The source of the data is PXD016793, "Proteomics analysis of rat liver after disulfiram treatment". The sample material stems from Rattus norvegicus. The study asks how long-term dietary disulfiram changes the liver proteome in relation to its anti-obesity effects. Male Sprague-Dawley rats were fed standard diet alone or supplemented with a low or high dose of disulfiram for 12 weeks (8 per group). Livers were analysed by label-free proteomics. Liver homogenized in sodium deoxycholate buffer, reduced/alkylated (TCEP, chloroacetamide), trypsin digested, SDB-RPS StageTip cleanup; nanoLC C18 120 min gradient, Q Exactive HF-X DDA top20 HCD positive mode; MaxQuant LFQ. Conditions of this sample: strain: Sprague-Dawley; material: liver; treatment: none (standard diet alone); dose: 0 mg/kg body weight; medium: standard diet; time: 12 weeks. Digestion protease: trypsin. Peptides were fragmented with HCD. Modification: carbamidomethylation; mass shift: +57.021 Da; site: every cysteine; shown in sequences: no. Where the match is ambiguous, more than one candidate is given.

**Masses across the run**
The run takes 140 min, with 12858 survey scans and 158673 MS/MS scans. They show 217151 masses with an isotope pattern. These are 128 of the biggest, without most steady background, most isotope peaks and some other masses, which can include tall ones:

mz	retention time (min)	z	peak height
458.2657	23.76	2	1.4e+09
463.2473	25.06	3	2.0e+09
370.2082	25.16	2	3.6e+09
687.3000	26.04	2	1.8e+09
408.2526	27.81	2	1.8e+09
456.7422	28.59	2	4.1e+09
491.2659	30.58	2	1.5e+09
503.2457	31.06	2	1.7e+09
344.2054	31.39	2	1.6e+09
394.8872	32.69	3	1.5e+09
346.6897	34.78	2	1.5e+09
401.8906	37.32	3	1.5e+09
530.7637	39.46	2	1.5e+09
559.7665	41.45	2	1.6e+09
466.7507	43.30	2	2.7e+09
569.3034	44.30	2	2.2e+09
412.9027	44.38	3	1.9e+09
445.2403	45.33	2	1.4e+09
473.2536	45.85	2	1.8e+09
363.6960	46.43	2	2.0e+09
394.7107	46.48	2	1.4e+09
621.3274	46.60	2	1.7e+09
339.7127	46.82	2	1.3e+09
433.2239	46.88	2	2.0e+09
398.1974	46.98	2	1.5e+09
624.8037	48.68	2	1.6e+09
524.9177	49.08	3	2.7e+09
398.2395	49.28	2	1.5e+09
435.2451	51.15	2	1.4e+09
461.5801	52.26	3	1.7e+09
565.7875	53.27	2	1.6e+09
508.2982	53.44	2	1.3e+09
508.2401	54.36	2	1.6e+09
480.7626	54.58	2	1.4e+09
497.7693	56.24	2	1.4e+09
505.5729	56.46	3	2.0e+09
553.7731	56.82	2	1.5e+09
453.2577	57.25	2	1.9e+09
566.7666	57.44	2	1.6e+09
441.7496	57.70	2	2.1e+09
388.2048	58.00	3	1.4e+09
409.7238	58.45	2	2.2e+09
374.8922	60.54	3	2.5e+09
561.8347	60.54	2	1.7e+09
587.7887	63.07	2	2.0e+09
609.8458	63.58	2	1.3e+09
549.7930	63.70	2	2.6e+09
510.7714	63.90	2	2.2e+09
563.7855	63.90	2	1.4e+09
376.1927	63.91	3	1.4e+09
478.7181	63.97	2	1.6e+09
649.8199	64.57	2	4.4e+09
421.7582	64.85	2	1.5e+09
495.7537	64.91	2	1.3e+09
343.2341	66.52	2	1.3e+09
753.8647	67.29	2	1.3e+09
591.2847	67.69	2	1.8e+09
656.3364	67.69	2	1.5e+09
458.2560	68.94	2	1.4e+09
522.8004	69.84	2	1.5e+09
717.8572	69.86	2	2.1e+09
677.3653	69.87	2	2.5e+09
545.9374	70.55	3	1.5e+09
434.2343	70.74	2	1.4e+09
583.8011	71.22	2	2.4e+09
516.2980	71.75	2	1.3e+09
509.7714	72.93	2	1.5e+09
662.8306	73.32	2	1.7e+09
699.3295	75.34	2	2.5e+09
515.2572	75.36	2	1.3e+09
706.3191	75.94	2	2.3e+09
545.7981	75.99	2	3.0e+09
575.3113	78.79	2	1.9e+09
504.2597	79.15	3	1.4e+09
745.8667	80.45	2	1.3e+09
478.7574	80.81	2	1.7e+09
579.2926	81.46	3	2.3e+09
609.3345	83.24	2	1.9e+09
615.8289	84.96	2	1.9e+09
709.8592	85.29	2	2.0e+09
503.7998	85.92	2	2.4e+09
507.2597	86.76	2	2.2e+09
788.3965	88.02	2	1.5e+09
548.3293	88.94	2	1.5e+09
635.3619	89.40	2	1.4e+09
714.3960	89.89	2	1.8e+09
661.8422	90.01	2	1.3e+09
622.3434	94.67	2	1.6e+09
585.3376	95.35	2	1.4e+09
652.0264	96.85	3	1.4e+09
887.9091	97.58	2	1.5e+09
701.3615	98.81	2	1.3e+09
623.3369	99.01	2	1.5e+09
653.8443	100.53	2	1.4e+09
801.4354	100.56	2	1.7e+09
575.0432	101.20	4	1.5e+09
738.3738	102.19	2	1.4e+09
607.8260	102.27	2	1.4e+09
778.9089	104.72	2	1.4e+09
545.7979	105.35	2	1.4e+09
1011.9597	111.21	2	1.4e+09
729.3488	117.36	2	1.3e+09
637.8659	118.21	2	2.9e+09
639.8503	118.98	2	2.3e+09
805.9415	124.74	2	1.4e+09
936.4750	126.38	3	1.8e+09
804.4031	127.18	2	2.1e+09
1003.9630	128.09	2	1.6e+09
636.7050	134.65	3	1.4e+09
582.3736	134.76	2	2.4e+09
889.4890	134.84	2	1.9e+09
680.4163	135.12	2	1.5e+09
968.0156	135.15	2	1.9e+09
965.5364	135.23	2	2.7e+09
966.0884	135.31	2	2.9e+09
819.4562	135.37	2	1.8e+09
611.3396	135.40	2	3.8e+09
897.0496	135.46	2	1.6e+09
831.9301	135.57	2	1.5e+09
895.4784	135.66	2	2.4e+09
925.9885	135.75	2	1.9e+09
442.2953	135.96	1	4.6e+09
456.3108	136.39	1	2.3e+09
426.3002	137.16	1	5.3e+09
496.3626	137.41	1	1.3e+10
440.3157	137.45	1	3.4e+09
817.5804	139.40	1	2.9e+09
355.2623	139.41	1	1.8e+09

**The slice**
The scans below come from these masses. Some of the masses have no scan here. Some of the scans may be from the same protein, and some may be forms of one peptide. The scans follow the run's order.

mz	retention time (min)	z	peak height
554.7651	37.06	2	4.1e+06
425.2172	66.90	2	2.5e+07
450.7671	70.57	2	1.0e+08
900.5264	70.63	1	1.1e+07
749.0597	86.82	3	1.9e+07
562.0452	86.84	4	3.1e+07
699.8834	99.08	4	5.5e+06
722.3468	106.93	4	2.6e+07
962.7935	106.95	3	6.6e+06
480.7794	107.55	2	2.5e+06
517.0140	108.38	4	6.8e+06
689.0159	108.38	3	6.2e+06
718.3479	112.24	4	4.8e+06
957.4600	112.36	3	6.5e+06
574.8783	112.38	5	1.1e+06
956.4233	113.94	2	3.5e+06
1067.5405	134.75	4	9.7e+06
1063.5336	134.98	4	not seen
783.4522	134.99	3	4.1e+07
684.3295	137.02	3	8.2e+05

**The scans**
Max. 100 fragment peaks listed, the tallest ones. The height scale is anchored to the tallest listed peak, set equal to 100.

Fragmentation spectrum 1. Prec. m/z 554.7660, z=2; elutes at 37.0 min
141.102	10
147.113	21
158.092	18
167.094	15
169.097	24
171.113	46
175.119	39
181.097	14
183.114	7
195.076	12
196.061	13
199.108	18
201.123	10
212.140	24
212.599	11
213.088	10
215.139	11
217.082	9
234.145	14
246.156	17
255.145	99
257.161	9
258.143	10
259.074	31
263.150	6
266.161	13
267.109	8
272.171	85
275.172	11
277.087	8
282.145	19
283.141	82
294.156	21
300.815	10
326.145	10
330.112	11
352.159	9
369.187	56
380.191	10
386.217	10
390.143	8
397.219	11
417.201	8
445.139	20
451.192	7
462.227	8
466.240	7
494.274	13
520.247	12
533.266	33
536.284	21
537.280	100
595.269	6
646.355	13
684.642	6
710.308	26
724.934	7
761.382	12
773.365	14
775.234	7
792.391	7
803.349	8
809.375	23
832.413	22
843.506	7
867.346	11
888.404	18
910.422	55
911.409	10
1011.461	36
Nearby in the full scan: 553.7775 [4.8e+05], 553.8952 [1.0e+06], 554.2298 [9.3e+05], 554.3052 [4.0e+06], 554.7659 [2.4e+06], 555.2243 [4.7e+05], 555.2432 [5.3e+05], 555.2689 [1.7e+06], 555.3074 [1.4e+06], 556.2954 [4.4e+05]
Labelled peaks: 910.422 = y8, 171.113 = a2, 1011.461 = y9, 710.308 = y6, 809.375 = y7, 147.113 = y1, 282.145 = b3-H2O, 199.108 = b2, 181.097 = b2-H2O, 234.145 = y2, 417.201 = int TTVD, 466.240 = y4, 595.269 = y5
Putative peptide: PTTVDETMSK, probability 0.98

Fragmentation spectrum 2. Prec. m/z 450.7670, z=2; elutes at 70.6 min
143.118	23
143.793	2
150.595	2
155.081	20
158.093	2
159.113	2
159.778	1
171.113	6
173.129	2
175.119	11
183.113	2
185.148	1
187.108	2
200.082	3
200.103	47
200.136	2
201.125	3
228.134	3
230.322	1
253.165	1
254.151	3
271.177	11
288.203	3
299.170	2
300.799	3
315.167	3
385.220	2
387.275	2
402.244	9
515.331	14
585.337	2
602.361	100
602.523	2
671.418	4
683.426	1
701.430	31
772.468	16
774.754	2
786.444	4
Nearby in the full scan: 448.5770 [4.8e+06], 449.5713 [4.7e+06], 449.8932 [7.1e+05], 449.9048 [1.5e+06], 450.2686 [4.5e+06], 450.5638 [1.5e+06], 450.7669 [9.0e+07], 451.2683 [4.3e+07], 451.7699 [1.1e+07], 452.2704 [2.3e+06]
Labelled peaks: 602.361 = y5, 200.103 = b3, 701.430 = y6, 143.118 = int AV-CO, 772.468 = y7, 515.331 = y4, 175.119 = y1, 271.177 = y2-NH3, 402.244 = y3, 171.113 = int AV, 228.134 = int LN, 315.167 = int SLN, 201.125 = int SL, 288.203 = y2, 385.220 = y3-NH3, 173.129 = int SL-CO, 299.170 = b4, 183.113 = int SL-H2O, 585.337 = y5-NH3, 187.108 = int VS, 158.093 = y1-NH3, 159.113 = int VS-CO, 683.426 = y6-H2O
Putative peptide: GAAVSLNIR, probability 0.99

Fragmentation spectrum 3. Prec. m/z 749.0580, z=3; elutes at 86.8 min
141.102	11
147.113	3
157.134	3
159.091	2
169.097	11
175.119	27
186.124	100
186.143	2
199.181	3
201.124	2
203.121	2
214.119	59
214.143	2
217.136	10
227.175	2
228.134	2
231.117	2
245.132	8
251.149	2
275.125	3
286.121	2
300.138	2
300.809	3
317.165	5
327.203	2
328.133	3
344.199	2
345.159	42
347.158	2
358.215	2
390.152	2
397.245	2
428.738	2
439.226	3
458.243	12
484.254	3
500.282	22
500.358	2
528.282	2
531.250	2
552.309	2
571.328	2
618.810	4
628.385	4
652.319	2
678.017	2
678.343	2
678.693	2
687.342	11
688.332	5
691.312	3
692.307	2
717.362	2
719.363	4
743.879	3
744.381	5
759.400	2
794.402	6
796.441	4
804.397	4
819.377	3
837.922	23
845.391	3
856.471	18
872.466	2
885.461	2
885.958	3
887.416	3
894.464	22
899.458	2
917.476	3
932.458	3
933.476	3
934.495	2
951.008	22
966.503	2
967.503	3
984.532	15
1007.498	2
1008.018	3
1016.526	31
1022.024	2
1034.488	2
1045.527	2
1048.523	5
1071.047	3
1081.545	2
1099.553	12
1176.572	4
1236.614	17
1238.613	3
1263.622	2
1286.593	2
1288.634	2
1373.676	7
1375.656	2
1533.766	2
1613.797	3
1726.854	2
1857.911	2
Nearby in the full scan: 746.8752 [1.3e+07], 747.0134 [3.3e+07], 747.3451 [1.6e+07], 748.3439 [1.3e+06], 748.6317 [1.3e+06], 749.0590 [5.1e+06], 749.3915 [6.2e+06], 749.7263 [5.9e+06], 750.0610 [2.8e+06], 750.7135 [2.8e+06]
Labelled peaks: 186.124 = a2, 214.119 = b2, 345.159 = b3, 1016.526 = y17(2+), 175.119 = y1, 837.922 = y14(2+), 500.282 = y4, 951.008 = y16(2+), 894.464 = y15(2+), 856.471 = y7, 1236.614 = y10, 984.532 = y8, 1099.553 = y9, 458.243 = b4, 687.342 = y11(2+), 217.136 = int ML-CO, 245.132 = int ML, 1373.676 = y11, 794.402 = y13(2+), 744.381 = b13(2+) 13C, 317.165 = a3, 618.810 = y10(2+), 967.503 = y8-NH3, 743.879 = b13(2+), 199.181 = int LL-CO, 328.133 = b3-NH3, 1008.018 = y17-NH3(2+), 885.958 = y15-NH3(2+), 484.254 = y8-NH3(2+), 439.226 = int STIH, 275.125 = int HH, 885.461 = y15-H2O(2+), 390.152 = int HHD, 227.175 = int LL, 358.215 = int MLL, 201.124 = int LS, 231.117 = int VM, 759.400 = b7, 203.121 = int VM-CO, 251.149 = int IH, 344.199 = int VML, 571.328 = b5, 678.017 = y17(3+), 1081.545 = y9-H2O, 428.738 = y7(2+)
Putative peptide: NVMLLSTIHHDQPMKPLDR, probability 0.99

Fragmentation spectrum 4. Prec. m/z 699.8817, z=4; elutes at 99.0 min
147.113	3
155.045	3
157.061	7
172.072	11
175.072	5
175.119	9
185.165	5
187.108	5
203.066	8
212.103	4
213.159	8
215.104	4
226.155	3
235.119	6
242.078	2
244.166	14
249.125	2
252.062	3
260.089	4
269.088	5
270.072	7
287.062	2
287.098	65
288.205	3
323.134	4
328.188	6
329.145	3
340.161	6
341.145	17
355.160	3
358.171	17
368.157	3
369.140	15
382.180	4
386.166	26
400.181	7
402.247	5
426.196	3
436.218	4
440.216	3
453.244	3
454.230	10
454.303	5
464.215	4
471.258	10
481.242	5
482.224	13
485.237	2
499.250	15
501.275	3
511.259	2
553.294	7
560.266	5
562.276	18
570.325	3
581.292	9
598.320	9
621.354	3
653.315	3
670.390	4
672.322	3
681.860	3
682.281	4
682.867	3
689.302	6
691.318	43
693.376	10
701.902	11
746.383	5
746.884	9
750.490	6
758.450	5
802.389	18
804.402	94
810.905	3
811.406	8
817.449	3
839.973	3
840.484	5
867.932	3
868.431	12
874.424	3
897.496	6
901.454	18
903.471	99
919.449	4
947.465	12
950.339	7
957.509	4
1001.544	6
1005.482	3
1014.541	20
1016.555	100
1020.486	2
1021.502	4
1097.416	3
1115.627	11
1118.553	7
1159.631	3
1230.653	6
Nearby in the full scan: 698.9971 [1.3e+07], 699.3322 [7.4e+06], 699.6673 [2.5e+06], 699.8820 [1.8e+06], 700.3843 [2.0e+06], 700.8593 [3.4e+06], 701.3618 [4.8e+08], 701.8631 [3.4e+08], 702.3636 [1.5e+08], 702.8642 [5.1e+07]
Labelled peaks: 562.276 = b5-H2O, 244.166 = y2, 701.902 = y13(2+), 693.376 = b6, 1118.553 = b10, 750.490 = y7, 897.496 = y16(2+), 454.303 = y4, 758.450 = y14(2+), 382.180 = b3, 147.113 = y1, 839.973 = y15(2+), 1159.631 = y21(2+), 226.155 = y2-H2O
Putative peptide: FPHPTLPNVDYIGGLHCKPAKPLPK, probability 0.90
Probably mixed in: APDM[Oxidation]SSSEEFPSFGAQVAPK, charge 3, m/z 699.99; its peaks: 670.390 = y7, 950.339 = b9, 1001.544 = y10, 1097.416 = b10

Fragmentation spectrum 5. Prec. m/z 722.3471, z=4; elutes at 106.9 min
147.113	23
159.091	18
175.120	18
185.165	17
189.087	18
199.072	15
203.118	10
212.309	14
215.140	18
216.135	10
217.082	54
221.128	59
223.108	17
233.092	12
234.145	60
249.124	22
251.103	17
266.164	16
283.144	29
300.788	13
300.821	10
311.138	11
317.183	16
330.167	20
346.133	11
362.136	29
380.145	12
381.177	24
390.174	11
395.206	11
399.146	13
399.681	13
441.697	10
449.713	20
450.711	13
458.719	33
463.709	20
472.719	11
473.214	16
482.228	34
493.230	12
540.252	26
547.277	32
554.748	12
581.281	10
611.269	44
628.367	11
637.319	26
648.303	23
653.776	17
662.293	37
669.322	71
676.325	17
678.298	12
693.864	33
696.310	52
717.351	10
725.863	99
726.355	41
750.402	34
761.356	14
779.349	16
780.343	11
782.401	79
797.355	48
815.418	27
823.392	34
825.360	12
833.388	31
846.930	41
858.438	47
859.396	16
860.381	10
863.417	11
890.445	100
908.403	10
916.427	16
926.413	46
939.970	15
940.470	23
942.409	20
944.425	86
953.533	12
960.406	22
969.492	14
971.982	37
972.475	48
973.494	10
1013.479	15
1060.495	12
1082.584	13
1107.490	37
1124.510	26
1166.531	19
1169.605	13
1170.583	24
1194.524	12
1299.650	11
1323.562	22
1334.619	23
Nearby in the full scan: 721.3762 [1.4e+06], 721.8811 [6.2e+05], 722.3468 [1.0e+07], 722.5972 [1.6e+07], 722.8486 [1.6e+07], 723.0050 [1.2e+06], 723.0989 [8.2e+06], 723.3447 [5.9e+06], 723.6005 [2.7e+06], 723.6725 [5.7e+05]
Labelled peaks: 890.445 = y16(2+), 725.863 = y13(2+), 944.425 = b7, 782.401 = y14(2+), 669.322 = y12(2+), 234.145 = y2, 221.128 = int TF-CO, 217.082 = int DT, 696.310 = b5, 972.475 = b16-NH3(2+), 797.355 = b6, 858.438 = y16-CH4SO(2+), 926.413 = y8, 611.269 = y5, 846.930 = y15(2+), 662.293 = b10(2+), 971.982 = y17(2+), 1107.490 = b8, 482.228 = y4, 750.402 = y14-CH4SO(2+), 693.864 = y13-CH4SO(2+), 283.144 = int FY-CO, 362.136 = int YSE-H2O, 1124.510 = y10, 637.319 = y12-CH4SO(2+), 381.177 = y3, 147.113 = y1, 940.470 = y17-CH4SO(2+) 13C, 249.124 = int TF, 1323.562 = b10, 463.709 = y8(2+), 330.167 = int SEI, 159.091 = immonium W, 189.087 = int DT-CO, 251.103 = int YS, 653.776 = b10-NH3(2+), 223.108 = int YS-CO, 317.183 = y3-CH4SO, 779.349 = b6-H2O, 266.164 = b2, 916.427 = a7, 939.970 = y17-CH4SO(2+), 199.072 = int DT-H2O, 493.230 = int YSEI, 380.145 = int YSE, 1194.524 = b9, 233.092 = int YS-H2O, 825.360 = y7, 678.298 = b5-H2O, 472.719 = b7(2+), 311.138 = int FY, 390.174 = b6-H2O(2+), 395.206 = b3, 216.135 = y2-H2O, 717.351 = y13-NH3(2+), 908.403 = y8-H2O, 581.281 = b4
Putative peptide: HKEWDTFYSEILGRPTTVDETM[Oxidation]SK, probability 0.99
Probably mixed in: GHPDLQGQPADDIFESIGDR, charge 3, m/z 723.00; its peaks: 175.120 = y1, 676.325 = y6, 823.392 = y7, 833.388 = b8, 1166.531 = y10, 1334.619 = y12

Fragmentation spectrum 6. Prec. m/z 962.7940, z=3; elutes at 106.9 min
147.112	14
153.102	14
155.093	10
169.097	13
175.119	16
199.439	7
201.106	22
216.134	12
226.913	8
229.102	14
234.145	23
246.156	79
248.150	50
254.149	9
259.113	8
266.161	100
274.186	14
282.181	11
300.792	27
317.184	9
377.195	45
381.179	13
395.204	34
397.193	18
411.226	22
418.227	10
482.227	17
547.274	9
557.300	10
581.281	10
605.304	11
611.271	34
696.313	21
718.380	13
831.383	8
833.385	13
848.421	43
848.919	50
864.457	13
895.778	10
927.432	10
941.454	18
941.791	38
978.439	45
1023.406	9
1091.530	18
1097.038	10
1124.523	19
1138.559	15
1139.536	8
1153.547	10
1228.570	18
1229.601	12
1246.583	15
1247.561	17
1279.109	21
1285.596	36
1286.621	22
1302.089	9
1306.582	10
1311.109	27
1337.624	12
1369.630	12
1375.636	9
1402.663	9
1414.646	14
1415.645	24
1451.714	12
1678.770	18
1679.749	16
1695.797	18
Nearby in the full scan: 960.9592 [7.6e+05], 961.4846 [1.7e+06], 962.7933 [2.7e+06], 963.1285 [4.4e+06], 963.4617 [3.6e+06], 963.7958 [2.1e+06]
Same neutral mass as scan 5, in a different charge state and at about the same time. Shared peaks include that scan's b4, b5, y1, y2, y3, y4, y5 and y10.
Labelled peaks: 266.161 = b2, 248.150 = b2-H2O, 377.195 = b3-H2O, 941.791 = parent-CH4SO(3+) 13C, 611.271 = y5, 395.204 = b3, 1311.109 = y22(2+), 234.145 = y2, 696.313 = b5, 1279.109 = y22-CH4SO(2+), 1124.523 = y10, 941.454 = parent-CH4SO(3+), 482.227 = y4, 1246.583 = y21(2+), 1138.559 = b19(2+), 147.112 = y1, 381.179 = y3, 1337.624 = y12, 216.134 = y2-H2O, 1153.547 = y20(2+), 418.227 = y4-CH4SO, 581.281 = b4, 1302.089 = y22-H2O(2+), 317.184 = y3-CH4SO, 547.274 = y5-CH4SO
Putative peptide: HKEWDTFYSEILGRPTTVDETM[Oxidation]SK, probability 0.90

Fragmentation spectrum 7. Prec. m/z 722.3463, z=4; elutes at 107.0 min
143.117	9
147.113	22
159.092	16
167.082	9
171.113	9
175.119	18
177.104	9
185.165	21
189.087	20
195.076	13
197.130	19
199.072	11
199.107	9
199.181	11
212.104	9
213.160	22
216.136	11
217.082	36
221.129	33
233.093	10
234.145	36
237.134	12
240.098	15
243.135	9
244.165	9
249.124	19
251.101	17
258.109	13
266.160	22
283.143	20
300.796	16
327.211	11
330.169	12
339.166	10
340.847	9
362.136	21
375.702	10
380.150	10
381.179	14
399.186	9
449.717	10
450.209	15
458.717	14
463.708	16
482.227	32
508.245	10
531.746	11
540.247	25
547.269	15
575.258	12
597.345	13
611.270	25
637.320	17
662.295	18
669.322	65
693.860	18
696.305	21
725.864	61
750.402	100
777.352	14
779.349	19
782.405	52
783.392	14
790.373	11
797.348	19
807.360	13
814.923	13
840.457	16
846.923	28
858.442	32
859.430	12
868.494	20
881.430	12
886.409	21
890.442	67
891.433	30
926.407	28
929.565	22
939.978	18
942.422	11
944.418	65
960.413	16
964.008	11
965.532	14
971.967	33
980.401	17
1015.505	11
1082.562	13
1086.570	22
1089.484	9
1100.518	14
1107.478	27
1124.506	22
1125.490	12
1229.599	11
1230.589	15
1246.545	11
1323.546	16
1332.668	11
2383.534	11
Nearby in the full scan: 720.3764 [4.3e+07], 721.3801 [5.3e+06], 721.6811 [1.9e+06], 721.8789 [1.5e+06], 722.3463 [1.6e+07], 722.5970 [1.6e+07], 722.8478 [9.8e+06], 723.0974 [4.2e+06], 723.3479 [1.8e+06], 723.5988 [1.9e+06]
Same precursor as scan 5 and at about the same time. Shared peaks include scan 5's y8(2+), y10, y12(2+), y13(2+), y14(2+), y15(2+), y16(2+) and y17(2+).
Labelled peaks: 750.402 = y14-CH4SO(2+), 890.442 = y16(2+), 944.418 = b7, 669.322 = y12(2+), 725.864 = y13(2+), 782.405 = y14(2+), 217.082 = int DT, 234.145 = y2, 971.967 = y17(2+), 221.129 = int TF-CO, 482.227 = y4, 858.442 = y16-CH4SO(2+), 846.923 = y15(2+), 926.407 = y8, 1107.478 = b8, 611.270 = y5, 266.160 = b2, 147.113 = y1, 1124.506 = y10, 696.305 = b5, 189.087 = int DT-CO, 249.124 = int TF, 779.349 = b6-H2O, 797.348 = b6, 662.295 = b10(2+), 693.860 = y13-CH4SO(2+), 939.978 = y17-CH4SO(2+), 637.320 = y12-CH4SO(2+), 251.101 = int YS, 1323.546 = b10, 463.708 = y8(2+), 159.092 = immonium W, 547.269 = y5-CH4SO, 381.179 = y3, 807.360 = y7-H2O, 814.923 = y15-CH4SO(2+), 881.430 = y16-H2O(2+), 216.136 = y2-H2O, 327.211 = int LGR, 199.072 = int DT-H2O, 233.093 = int YS-H2O, 399.186 = b6(2+), 1089.484 = b8-H2O, 143.117 = int LG-CO, 171.113 = int LG, 199.107 = int PT, 243.135 = int EI
Putative peptide: HKEWDTFYSEILGRPTTVDETM[Oxidation]SK, probability 0.99

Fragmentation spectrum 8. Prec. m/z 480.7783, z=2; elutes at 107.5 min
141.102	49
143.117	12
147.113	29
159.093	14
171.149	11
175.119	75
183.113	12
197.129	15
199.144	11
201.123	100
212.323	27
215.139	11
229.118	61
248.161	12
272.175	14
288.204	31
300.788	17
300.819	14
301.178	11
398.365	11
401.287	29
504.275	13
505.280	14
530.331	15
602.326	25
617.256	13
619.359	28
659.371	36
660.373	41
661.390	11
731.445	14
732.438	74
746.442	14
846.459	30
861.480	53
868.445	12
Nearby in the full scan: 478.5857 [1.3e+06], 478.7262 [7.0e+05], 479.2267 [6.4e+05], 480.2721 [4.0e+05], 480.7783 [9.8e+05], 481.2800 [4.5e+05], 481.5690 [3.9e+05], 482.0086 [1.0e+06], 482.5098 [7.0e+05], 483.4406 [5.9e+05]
Labelled peaks: 201.123 = a2, 175.119 = y1, 732.438 = y5, 229.118 = b2, 861.480 = y6, 288.204 = y2, 401.287 = y3, 619.359 = y4, 602.326 = y4-NH3, 159.093 = immonium W
Putative peptide: VEIW[Dioxidation]LIR, probability 0.90

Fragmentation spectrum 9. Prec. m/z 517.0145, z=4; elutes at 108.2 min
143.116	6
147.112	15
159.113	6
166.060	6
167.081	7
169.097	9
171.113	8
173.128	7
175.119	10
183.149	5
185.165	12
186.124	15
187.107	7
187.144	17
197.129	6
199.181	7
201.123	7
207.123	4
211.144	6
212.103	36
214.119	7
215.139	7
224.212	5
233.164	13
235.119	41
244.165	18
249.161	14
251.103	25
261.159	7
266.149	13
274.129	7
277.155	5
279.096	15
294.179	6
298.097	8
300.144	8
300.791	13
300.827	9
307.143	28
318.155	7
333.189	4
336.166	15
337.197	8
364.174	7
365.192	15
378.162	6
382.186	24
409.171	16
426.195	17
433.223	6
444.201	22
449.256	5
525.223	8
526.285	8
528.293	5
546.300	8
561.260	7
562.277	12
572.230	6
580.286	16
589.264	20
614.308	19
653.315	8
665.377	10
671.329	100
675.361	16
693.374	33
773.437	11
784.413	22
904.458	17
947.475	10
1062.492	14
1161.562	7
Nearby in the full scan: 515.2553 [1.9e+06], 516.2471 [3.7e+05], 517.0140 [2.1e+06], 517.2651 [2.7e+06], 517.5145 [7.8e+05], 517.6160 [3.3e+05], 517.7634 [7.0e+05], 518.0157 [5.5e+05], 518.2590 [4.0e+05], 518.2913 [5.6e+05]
Compared with scan 4, the neutral mass is about 731.47 Da lighter. The peaks in common include that scan's b3, b6 and y1. Shifted by that mass, divided by the ion's charge: scan 4's y13(2+) to 336.166 (y6(2+) here).
Labelled peaks: 671.329 = y6, 693.374 = b6, 307.143 = y2, 382.186 = b3, 784.413 = y7, 444.201 = y3, 589.264 = int PNVDY, 614.308 = y5, 426.195 = int PNVD, 904.458 = b8, 580.286 = b5, 675.361 = b6-H2O, 365.192 = int GGLH, 336.166 = y6(2+), 147.112 = y1, 1062.492 = y9, 562.277 = b5-H2O, 665.377 = a6, 947.475 = y8, 546.300 = int PHPTL, 364.174 = b3-H2O, 1161.562 = y10, 378.162 = int VDY
Putative peptide: FPHPTLPNVDYIGGLHCK, probability 0.99

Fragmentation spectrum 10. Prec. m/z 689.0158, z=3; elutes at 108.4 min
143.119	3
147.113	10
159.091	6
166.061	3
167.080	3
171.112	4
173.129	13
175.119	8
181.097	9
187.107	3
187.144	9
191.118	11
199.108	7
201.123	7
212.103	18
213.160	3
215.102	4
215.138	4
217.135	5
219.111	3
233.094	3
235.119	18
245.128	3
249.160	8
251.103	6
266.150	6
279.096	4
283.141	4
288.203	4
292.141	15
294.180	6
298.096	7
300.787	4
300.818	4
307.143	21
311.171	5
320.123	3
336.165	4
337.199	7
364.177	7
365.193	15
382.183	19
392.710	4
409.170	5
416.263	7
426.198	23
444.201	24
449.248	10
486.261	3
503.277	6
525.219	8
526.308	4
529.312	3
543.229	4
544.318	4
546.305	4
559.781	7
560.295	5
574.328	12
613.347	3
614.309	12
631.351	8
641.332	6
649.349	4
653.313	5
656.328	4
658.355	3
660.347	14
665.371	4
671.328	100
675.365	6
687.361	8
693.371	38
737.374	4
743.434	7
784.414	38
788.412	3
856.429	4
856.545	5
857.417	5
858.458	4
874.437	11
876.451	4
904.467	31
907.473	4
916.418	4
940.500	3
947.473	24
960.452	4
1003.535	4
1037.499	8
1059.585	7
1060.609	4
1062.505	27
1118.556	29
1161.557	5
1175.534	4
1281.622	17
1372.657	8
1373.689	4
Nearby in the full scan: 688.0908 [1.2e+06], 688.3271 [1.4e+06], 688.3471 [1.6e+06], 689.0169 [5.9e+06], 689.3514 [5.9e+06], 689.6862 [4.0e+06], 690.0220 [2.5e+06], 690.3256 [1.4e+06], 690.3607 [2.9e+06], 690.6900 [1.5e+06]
The same neutral mass as scan 9, at another charge and at about the same time. The peaks in common include that scan's y3, y5, y6, y6(2+), y7, y8, y9 and y10.
Labelled peaks: 671.328 = y6, 693.371 = b6, 784.414 = y7, 904.467 = b8, 1118.556 = b10, 1062.505 = y9, 947.473 = y8, 444.201 = y3, 426.198 = int PNVD, 307.143 = y2, 382.183 = b3, 235.119 = int PH, 212.103 = int PN, 1281.622 = b11, 365.193 = int GGLH, 614.309 = y5, 449.248 = int HPTL, 147.113 = y1, 181.097 = int PT-H2O, 187.144 = int TL-CO, 1372.657 = y12, 298.096 = int HC, 559.781 = b10(2+), 199.108 = int PT, 364.177 = b3-H2O, 251.103 = int DY-CO, 675.365 = b6-H2O, 217.135 = a2, 311.171 = int PNV, 1161.557 = y10, 215.138 = int TL, 665.371 = a6, 392.710 = y7(2+), 215.102 = int VD, 171.112 = int IG, 279.096 = int DY, 1003.535 = b9, 546.305 = int PHPTL, 336.165 = y6(2+), 187.107 = int VD-CO, 143.119 = int IG-CO, 245.128 = b2
Putative peptide: FPHPTLPNVDYIGGLHCK, probability 0.99

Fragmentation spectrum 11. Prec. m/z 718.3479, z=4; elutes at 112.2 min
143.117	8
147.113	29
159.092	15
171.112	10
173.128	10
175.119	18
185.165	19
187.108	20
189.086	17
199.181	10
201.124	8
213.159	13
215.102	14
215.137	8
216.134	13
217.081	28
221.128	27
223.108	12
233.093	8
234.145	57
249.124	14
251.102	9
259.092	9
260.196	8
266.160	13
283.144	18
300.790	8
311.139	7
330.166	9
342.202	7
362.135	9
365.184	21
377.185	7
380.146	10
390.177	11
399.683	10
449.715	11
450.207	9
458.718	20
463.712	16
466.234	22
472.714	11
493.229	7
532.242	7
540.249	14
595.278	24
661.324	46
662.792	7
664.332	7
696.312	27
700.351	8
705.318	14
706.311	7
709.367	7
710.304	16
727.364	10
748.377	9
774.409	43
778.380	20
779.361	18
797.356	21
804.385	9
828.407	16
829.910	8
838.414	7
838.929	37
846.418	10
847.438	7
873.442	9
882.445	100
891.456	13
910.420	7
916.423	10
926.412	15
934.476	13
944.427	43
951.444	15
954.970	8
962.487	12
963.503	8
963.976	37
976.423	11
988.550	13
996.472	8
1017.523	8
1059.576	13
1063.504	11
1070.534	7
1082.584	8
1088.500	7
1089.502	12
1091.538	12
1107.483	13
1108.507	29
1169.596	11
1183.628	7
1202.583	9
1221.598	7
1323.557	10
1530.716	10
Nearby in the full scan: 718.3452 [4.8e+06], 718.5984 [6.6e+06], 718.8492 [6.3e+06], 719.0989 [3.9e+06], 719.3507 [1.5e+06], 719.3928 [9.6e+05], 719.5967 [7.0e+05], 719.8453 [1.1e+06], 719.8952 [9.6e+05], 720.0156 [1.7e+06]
Against scan 7, the neutral mass is about 15.99 Da lighter. The peaks in common include that scan's b2, b5, b6, b7, b8, b10, y1 and y2. Shifted by that mass: scan 7's y3 to 365.184, y4 to 466.234, y5 to 595.278, y8 to 910.420, y10 to 1108.507.
Labelled peaks: 882.445 = y16(2+), 234.145 = y2, 661.324 = y12(2+), 774.409 = y14(2+), 944.427 = b7, 838.929 = y15(2+), 963.976 = y17(2+), 147.113 = y1, 1108.507 = y10, 217.081 = int DT, 696.312 = b5, 221.128 = int TF-CO, 595.278 = y5, 466.234 = y4, 797.356 = b6, 365.184 = y3, 187.108 = int VD-CO, 283.144 = int FY-CO, 189.086 = int DT-CO, 463.712 = b7-H2O(2+), 710.304 = y6, 926.412 = b7-H2O, 159.092 = immonium W, 215.102 = int VD, 249.124 = int TF, 216.134 = y2-H2O, 1107.483 = b8, 266.160 = b2, 223.108 = int YS-CO, 390.177 = b6-H2O(2+), 472.714 = b7(2+), 1323.557 = b10, 380.146 = int YSE, 171.112 = int LG, 173.128 = int TV-CO, 330.166 = int SEI, 251.102 = int YS, 873.442 = y16-H2O(2+), 362.135 = int ETM, 233.093 = int TM, 143.117 = int LG-CO, 201.124 = int TV, 954.970 = y17-H2O(2+), 493.229 = int YSEI, 910.420 = y8, 311.139 = int FY
Putative peptide: HKEWDTFYSEILGRPTTVDETMSK, probability 0.99

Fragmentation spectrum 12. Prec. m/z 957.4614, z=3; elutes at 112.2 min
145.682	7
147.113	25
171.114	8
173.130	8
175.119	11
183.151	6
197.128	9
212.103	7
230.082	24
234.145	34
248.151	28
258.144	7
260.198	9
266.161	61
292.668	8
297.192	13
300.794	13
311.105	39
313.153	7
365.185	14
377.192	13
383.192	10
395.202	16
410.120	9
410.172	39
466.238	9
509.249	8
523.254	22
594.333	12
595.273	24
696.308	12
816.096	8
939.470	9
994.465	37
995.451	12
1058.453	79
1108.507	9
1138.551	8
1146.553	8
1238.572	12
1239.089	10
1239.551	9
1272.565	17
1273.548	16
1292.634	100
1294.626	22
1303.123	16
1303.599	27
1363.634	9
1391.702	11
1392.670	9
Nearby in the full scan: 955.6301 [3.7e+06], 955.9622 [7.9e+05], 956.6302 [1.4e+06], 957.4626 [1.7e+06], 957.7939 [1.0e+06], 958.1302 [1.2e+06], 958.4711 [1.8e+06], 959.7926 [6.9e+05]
The same neutral mass as scan 11, in a different charge state and at about the same time. Shared peaks include that scan's b2, b5, y1, y2, y3, y4, y5 and y10.
Labelled peaks: 266.161 = b2, 234.145 = y2, 248.151 = b2-H2O, 147.113 = y1, 595.273 = y5, 395.202 = b3, 1303.123 = y22(2+), 365.185 = y3, 377.192 = b3-H2O, 696.308 = b5, 1238.572 = y21(2+), 466.238 = y4, 1108.507 = y10, 1138.551 = b19(2+)
Putative peptide: HKEWDTFYSEILGRPTTVDETMSK, probability 0.90

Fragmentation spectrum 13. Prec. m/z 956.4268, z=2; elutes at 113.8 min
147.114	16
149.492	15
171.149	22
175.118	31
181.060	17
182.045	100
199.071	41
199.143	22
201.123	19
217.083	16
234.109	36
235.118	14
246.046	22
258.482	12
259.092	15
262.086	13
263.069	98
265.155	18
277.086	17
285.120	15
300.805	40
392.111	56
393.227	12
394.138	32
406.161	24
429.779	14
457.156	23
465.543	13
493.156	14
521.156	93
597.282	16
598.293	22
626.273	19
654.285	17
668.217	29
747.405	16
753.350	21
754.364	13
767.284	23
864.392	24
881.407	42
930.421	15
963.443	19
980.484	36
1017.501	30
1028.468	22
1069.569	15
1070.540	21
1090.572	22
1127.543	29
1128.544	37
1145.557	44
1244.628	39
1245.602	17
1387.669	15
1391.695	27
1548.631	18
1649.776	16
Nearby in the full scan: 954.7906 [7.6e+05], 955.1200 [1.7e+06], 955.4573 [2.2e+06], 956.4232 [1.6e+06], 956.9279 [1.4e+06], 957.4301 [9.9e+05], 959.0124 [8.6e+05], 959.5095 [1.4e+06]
Labelled peaks: 263.069 = b2, 521.156 = b4, 392.111 = b3, 1145.557 = y11, 199.071 = b2-CH4SO, 1244.628 = y12, 1128.544 = y11-NH3, 1017.501 = y10, 668.217 = b5, 1127.543 = y11-H2O, 1391.695 = y13, 406.161 = int EEF, 457.156 = b4-CH4SO, 767.284 = b6, 1548.631 = b14, 265.155 = y2, 1649.776 = y15, 493.156 = a4, 393.227 = int HGVV
Putative peptide: DM[Oxidation]EEFVQSSGEHGVVVF, probability 0.99

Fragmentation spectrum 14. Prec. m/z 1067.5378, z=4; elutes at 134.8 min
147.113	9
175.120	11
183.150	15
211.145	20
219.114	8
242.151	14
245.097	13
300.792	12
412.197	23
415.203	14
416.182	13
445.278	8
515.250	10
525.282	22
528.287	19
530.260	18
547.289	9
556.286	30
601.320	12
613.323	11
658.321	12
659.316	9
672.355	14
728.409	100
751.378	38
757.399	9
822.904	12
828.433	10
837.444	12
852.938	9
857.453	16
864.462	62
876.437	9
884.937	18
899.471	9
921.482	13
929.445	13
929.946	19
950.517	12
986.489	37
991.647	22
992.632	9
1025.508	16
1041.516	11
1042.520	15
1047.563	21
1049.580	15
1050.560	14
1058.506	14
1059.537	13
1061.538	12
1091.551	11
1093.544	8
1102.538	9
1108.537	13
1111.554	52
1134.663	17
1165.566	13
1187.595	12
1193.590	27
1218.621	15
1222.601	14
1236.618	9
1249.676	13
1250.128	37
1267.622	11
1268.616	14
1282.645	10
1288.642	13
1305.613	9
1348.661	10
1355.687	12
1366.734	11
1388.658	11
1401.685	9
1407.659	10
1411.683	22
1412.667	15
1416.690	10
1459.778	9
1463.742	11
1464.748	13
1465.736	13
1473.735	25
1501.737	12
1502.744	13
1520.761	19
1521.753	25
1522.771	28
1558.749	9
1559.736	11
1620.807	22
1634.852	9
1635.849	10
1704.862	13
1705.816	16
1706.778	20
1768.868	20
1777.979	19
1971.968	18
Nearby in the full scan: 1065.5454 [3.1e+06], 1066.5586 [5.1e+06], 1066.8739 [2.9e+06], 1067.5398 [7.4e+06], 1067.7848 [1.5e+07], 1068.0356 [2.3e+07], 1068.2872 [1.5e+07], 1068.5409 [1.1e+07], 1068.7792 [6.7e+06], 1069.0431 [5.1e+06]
Labelled peaks: 1111.554 = y10, 751.378 = b15(2+), 1250.128 = b24(2+), 986.489 = b19(2+), 556.286 = b5, 1193.590 = b23(2+), 1411.683 = y13, 1047.563 = y10-CH4SO, 1768.868 = y16, 929.946 = b18(2+), 528.287 = int PM[Oxidation]IGI, 884.937 = y16(2+), 530.260 = int PLFGD, 1971.968 = b19, 1025.508 = b11, 415.203 = int GIPM[Oxidation], 672.355 = y6, 1268.616 = b36(3+), 1222.601 = y11-NH3, 1704.862 = y16-CH4SO, 1502.744 = b15 13C, 1108.537 = b21(2+), 658.321 = int PLFGDQ, 1501.737 = b15, 601.320 = y5, 1091.551 = y20-NH3(2+), 1388.658 = b14, 899.471 = y8, 876.437 = y16-NH3(2+), 1558.749 = y14, 852.938 = y16-CH4SO(2+), 147.113 = y1, 659.316 = b13(2+), 219.114 = b2, 1093.544 = y10-H2O
Putative peptide: AFVTHGGANGLYEAIYHGIPM[Oxidation]IGIPLFGDQPDNIAHM[Oxidation]VAK, probability 0.90

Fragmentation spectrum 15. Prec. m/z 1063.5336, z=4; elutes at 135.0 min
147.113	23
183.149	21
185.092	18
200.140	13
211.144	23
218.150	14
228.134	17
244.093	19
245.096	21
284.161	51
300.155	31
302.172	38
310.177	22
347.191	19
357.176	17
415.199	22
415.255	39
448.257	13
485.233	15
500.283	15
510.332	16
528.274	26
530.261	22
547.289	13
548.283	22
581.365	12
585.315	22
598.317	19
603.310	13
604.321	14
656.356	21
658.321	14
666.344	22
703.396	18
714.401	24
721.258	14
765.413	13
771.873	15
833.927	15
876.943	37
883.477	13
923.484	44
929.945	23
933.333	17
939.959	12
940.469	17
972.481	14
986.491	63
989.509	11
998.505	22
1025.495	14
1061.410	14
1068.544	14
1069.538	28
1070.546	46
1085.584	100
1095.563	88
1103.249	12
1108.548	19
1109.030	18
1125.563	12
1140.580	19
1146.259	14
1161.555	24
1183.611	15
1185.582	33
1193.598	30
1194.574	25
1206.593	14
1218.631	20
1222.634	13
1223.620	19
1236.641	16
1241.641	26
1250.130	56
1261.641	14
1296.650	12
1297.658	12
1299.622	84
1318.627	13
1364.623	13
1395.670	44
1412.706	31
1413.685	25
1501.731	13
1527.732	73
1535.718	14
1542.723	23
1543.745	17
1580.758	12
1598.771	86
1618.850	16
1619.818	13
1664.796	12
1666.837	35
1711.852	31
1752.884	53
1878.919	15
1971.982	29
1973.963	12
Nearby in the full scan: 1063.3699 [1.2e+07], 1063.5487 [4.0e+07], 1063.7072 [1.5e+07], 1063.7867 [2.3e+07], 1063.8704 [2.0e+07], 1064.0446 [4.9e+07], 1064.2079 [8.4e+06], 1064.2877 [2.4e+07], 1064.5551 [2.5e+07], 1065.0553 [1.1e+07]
Against scan 14, this peptide measures about 16.02 Da lighter. Recurring here: that scan's b15, b18(2+), b19, b19(2+), b21(2+), b23(2+), b24(2+) and y1. Moved by the same mass, divided by the ion's charge: scan 14's y5 to 585.315, y13 to 1395.670, y14 to 1542.723, y16 to 1752.884, y16(2+) to 876.943.
Labelled peaks: 1095.563 = y10, 1299.622 = b13-H2O, 986.491 = b19(2+), 1250.130 = b24(2+), 1752.884 = y16, 1395.670 = y13, 876.943 = y16(2+), 1193.598 = b23(2+), 1971.982 = b19, 1161.555 = b33(3+), 929.945 = b18(2+), 1542.723 = y14, 147.113 = y1, 585.315 = y5, 530.261 = int PLFGD, 548.283 = y10(2+), 415.199 = int GIPM[Oxidation], 998.505 = y9, 656.356 = y6, 1223.620 = y11, 1140.580 = y21(2+), 1108.548 = b21(2+), 771.873 = y14(2+), 658.321 = int PLFGDQ, 218.150 = y2, 1206.593 = y11-NH3, 1501.731 = b15, 603.310 = y11-H2O(2+), 448.257 = y4, 883.477 = y8, 200.140 = y2-H2O, 1664.796 = b16
Putative peptide: AFVTHGGANGLYEAIYHGIPM[Oxidation]IGIPLFGDQPDNIAHMVAK, probability 0.90

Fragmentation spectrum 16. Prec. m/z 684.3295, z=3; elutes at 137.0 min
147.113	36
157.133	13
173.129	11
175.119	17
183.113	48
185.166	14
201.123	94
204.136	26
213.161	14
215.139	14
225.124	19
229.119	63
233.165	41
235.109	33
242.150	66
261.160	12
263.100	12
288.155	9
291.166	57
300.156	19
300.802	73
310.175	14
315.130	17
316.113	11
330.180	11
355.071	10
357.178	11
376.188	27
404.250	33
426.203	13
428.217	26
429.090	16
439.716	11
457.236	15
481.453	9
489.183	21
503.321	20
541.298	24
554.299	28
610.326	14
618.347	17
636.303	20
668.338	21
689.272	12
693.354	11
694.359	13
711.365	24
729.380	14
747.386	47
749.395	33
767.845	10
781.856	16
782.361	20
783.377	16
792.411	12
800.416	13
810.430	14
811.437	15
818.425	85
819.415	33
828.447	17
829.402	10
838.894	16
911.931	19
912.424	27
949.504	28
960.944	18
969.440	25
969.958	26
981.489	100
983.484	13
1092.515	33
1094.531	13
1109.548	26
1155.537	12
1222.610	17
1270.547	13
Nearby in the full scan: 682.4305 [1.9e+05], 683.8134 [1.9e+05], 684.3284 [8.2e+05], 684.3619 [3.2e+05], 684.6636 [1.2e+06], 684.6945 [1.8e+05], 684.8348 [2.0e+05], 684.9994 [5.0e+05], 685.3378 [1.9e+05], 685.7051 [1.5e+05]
Labelled peaks: 201.123 = a2, 229.119 = b2, 147.113 = y1, 554.299 = y4, 376.188 = b3, 969.440 = y16(2+), 668.338 = y5, 782.361 = y13(2+) 13C, 911.931 = y15(2+), 960.944 = y16-NH3(2+), 783.377 = y6, 781.856 = y13(2+), 457.236 = y3, 310.175 = y2, 1155.537 = b10, 439.716 = y7-H2O(2+), 829.402 = y14-H2O(2+)
Putative peptide: LDFLSALEEVIDNPFYK, carrying a calcium ion in place of two protons (+37.947 Da) at an undetermined site, probability 0.90

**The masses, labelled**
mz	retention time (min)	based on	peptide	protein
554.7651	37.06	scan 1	PTTVDETMSK	Ugt2b
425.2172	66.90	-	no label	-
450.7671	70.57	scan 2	GAAVSLNIR	Ugt2b
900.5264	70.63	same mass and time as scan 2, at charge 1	GAAVSLNIR	Ugt2b
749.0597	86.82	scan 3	NVMLLSTIHHDQPMKPLDR	Ugt2b
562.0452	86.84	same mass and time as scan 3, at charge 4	NVMLLSTIHHDQPMKPLDR	Ugt2b
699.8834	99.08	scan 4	FPHPTLPNVDYIGGLHCKPAKPLPK	Ugt2b
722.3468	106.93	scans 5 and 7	HKEWDTFYSEILGRPTTVDETM[Oxidation]SK	Ugt2b
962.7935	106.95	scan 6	HKEWDTFYSEILGRPTTVDETM[Oxidation]SK	Ugt2b
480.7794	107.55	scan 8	VEIW[Dioxidation]LIR	Ugt2b
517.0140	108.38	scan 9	FPHPTLPNVDYIGGLHCK	Ugt2b
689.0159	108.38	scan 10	FPHPTLPNVDYIGGLHCK	Ugt2b
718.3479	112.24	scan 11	HKEWDTFYSEILGRPTTVDETMSK	Ugt2b
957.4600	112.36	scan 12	HKEWDTFYSEILGRPTTVDETMSK	Ugt2b
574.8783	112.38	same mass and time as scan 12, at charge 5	HKEWDTFYSEILGRPTTVDETMSK	Ugt2b
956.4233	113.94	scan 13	DM[Oxidation]EEFVQSSGEHGVVVF	Ugt2b
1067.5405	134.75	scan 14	AFVTHGGANGLYEAIYHGIPM[Oxidation]IGIPLFGDQPDNIAHM[Oxidation]VAK	Ugt2b
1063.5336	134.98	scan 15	AFVTHGGANGLYEAIYHGIPM[Oxidation]IGIPLFGDQPDNIAHMVAK	Ugt2b
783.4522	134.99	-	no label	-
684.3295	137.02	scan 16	LDFLSALEEVIDNPFYK and a calcium ion in place of two protons (+37.947 Da), position not fixed by the fragments	Ugt2b

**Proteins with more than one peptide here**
- Scans 1, 2, 3, 4, 5, 6, 7, 8, 9, 10, 11, 12, 13, 14, 15 and 16: 10 peptides of UDP-glucuronosyltransferase 2B2 (Ugt2b, P08541). These scans cover residues 230-260, 267-308, 371-419, 424-440 and 442-460 of its 530 residues.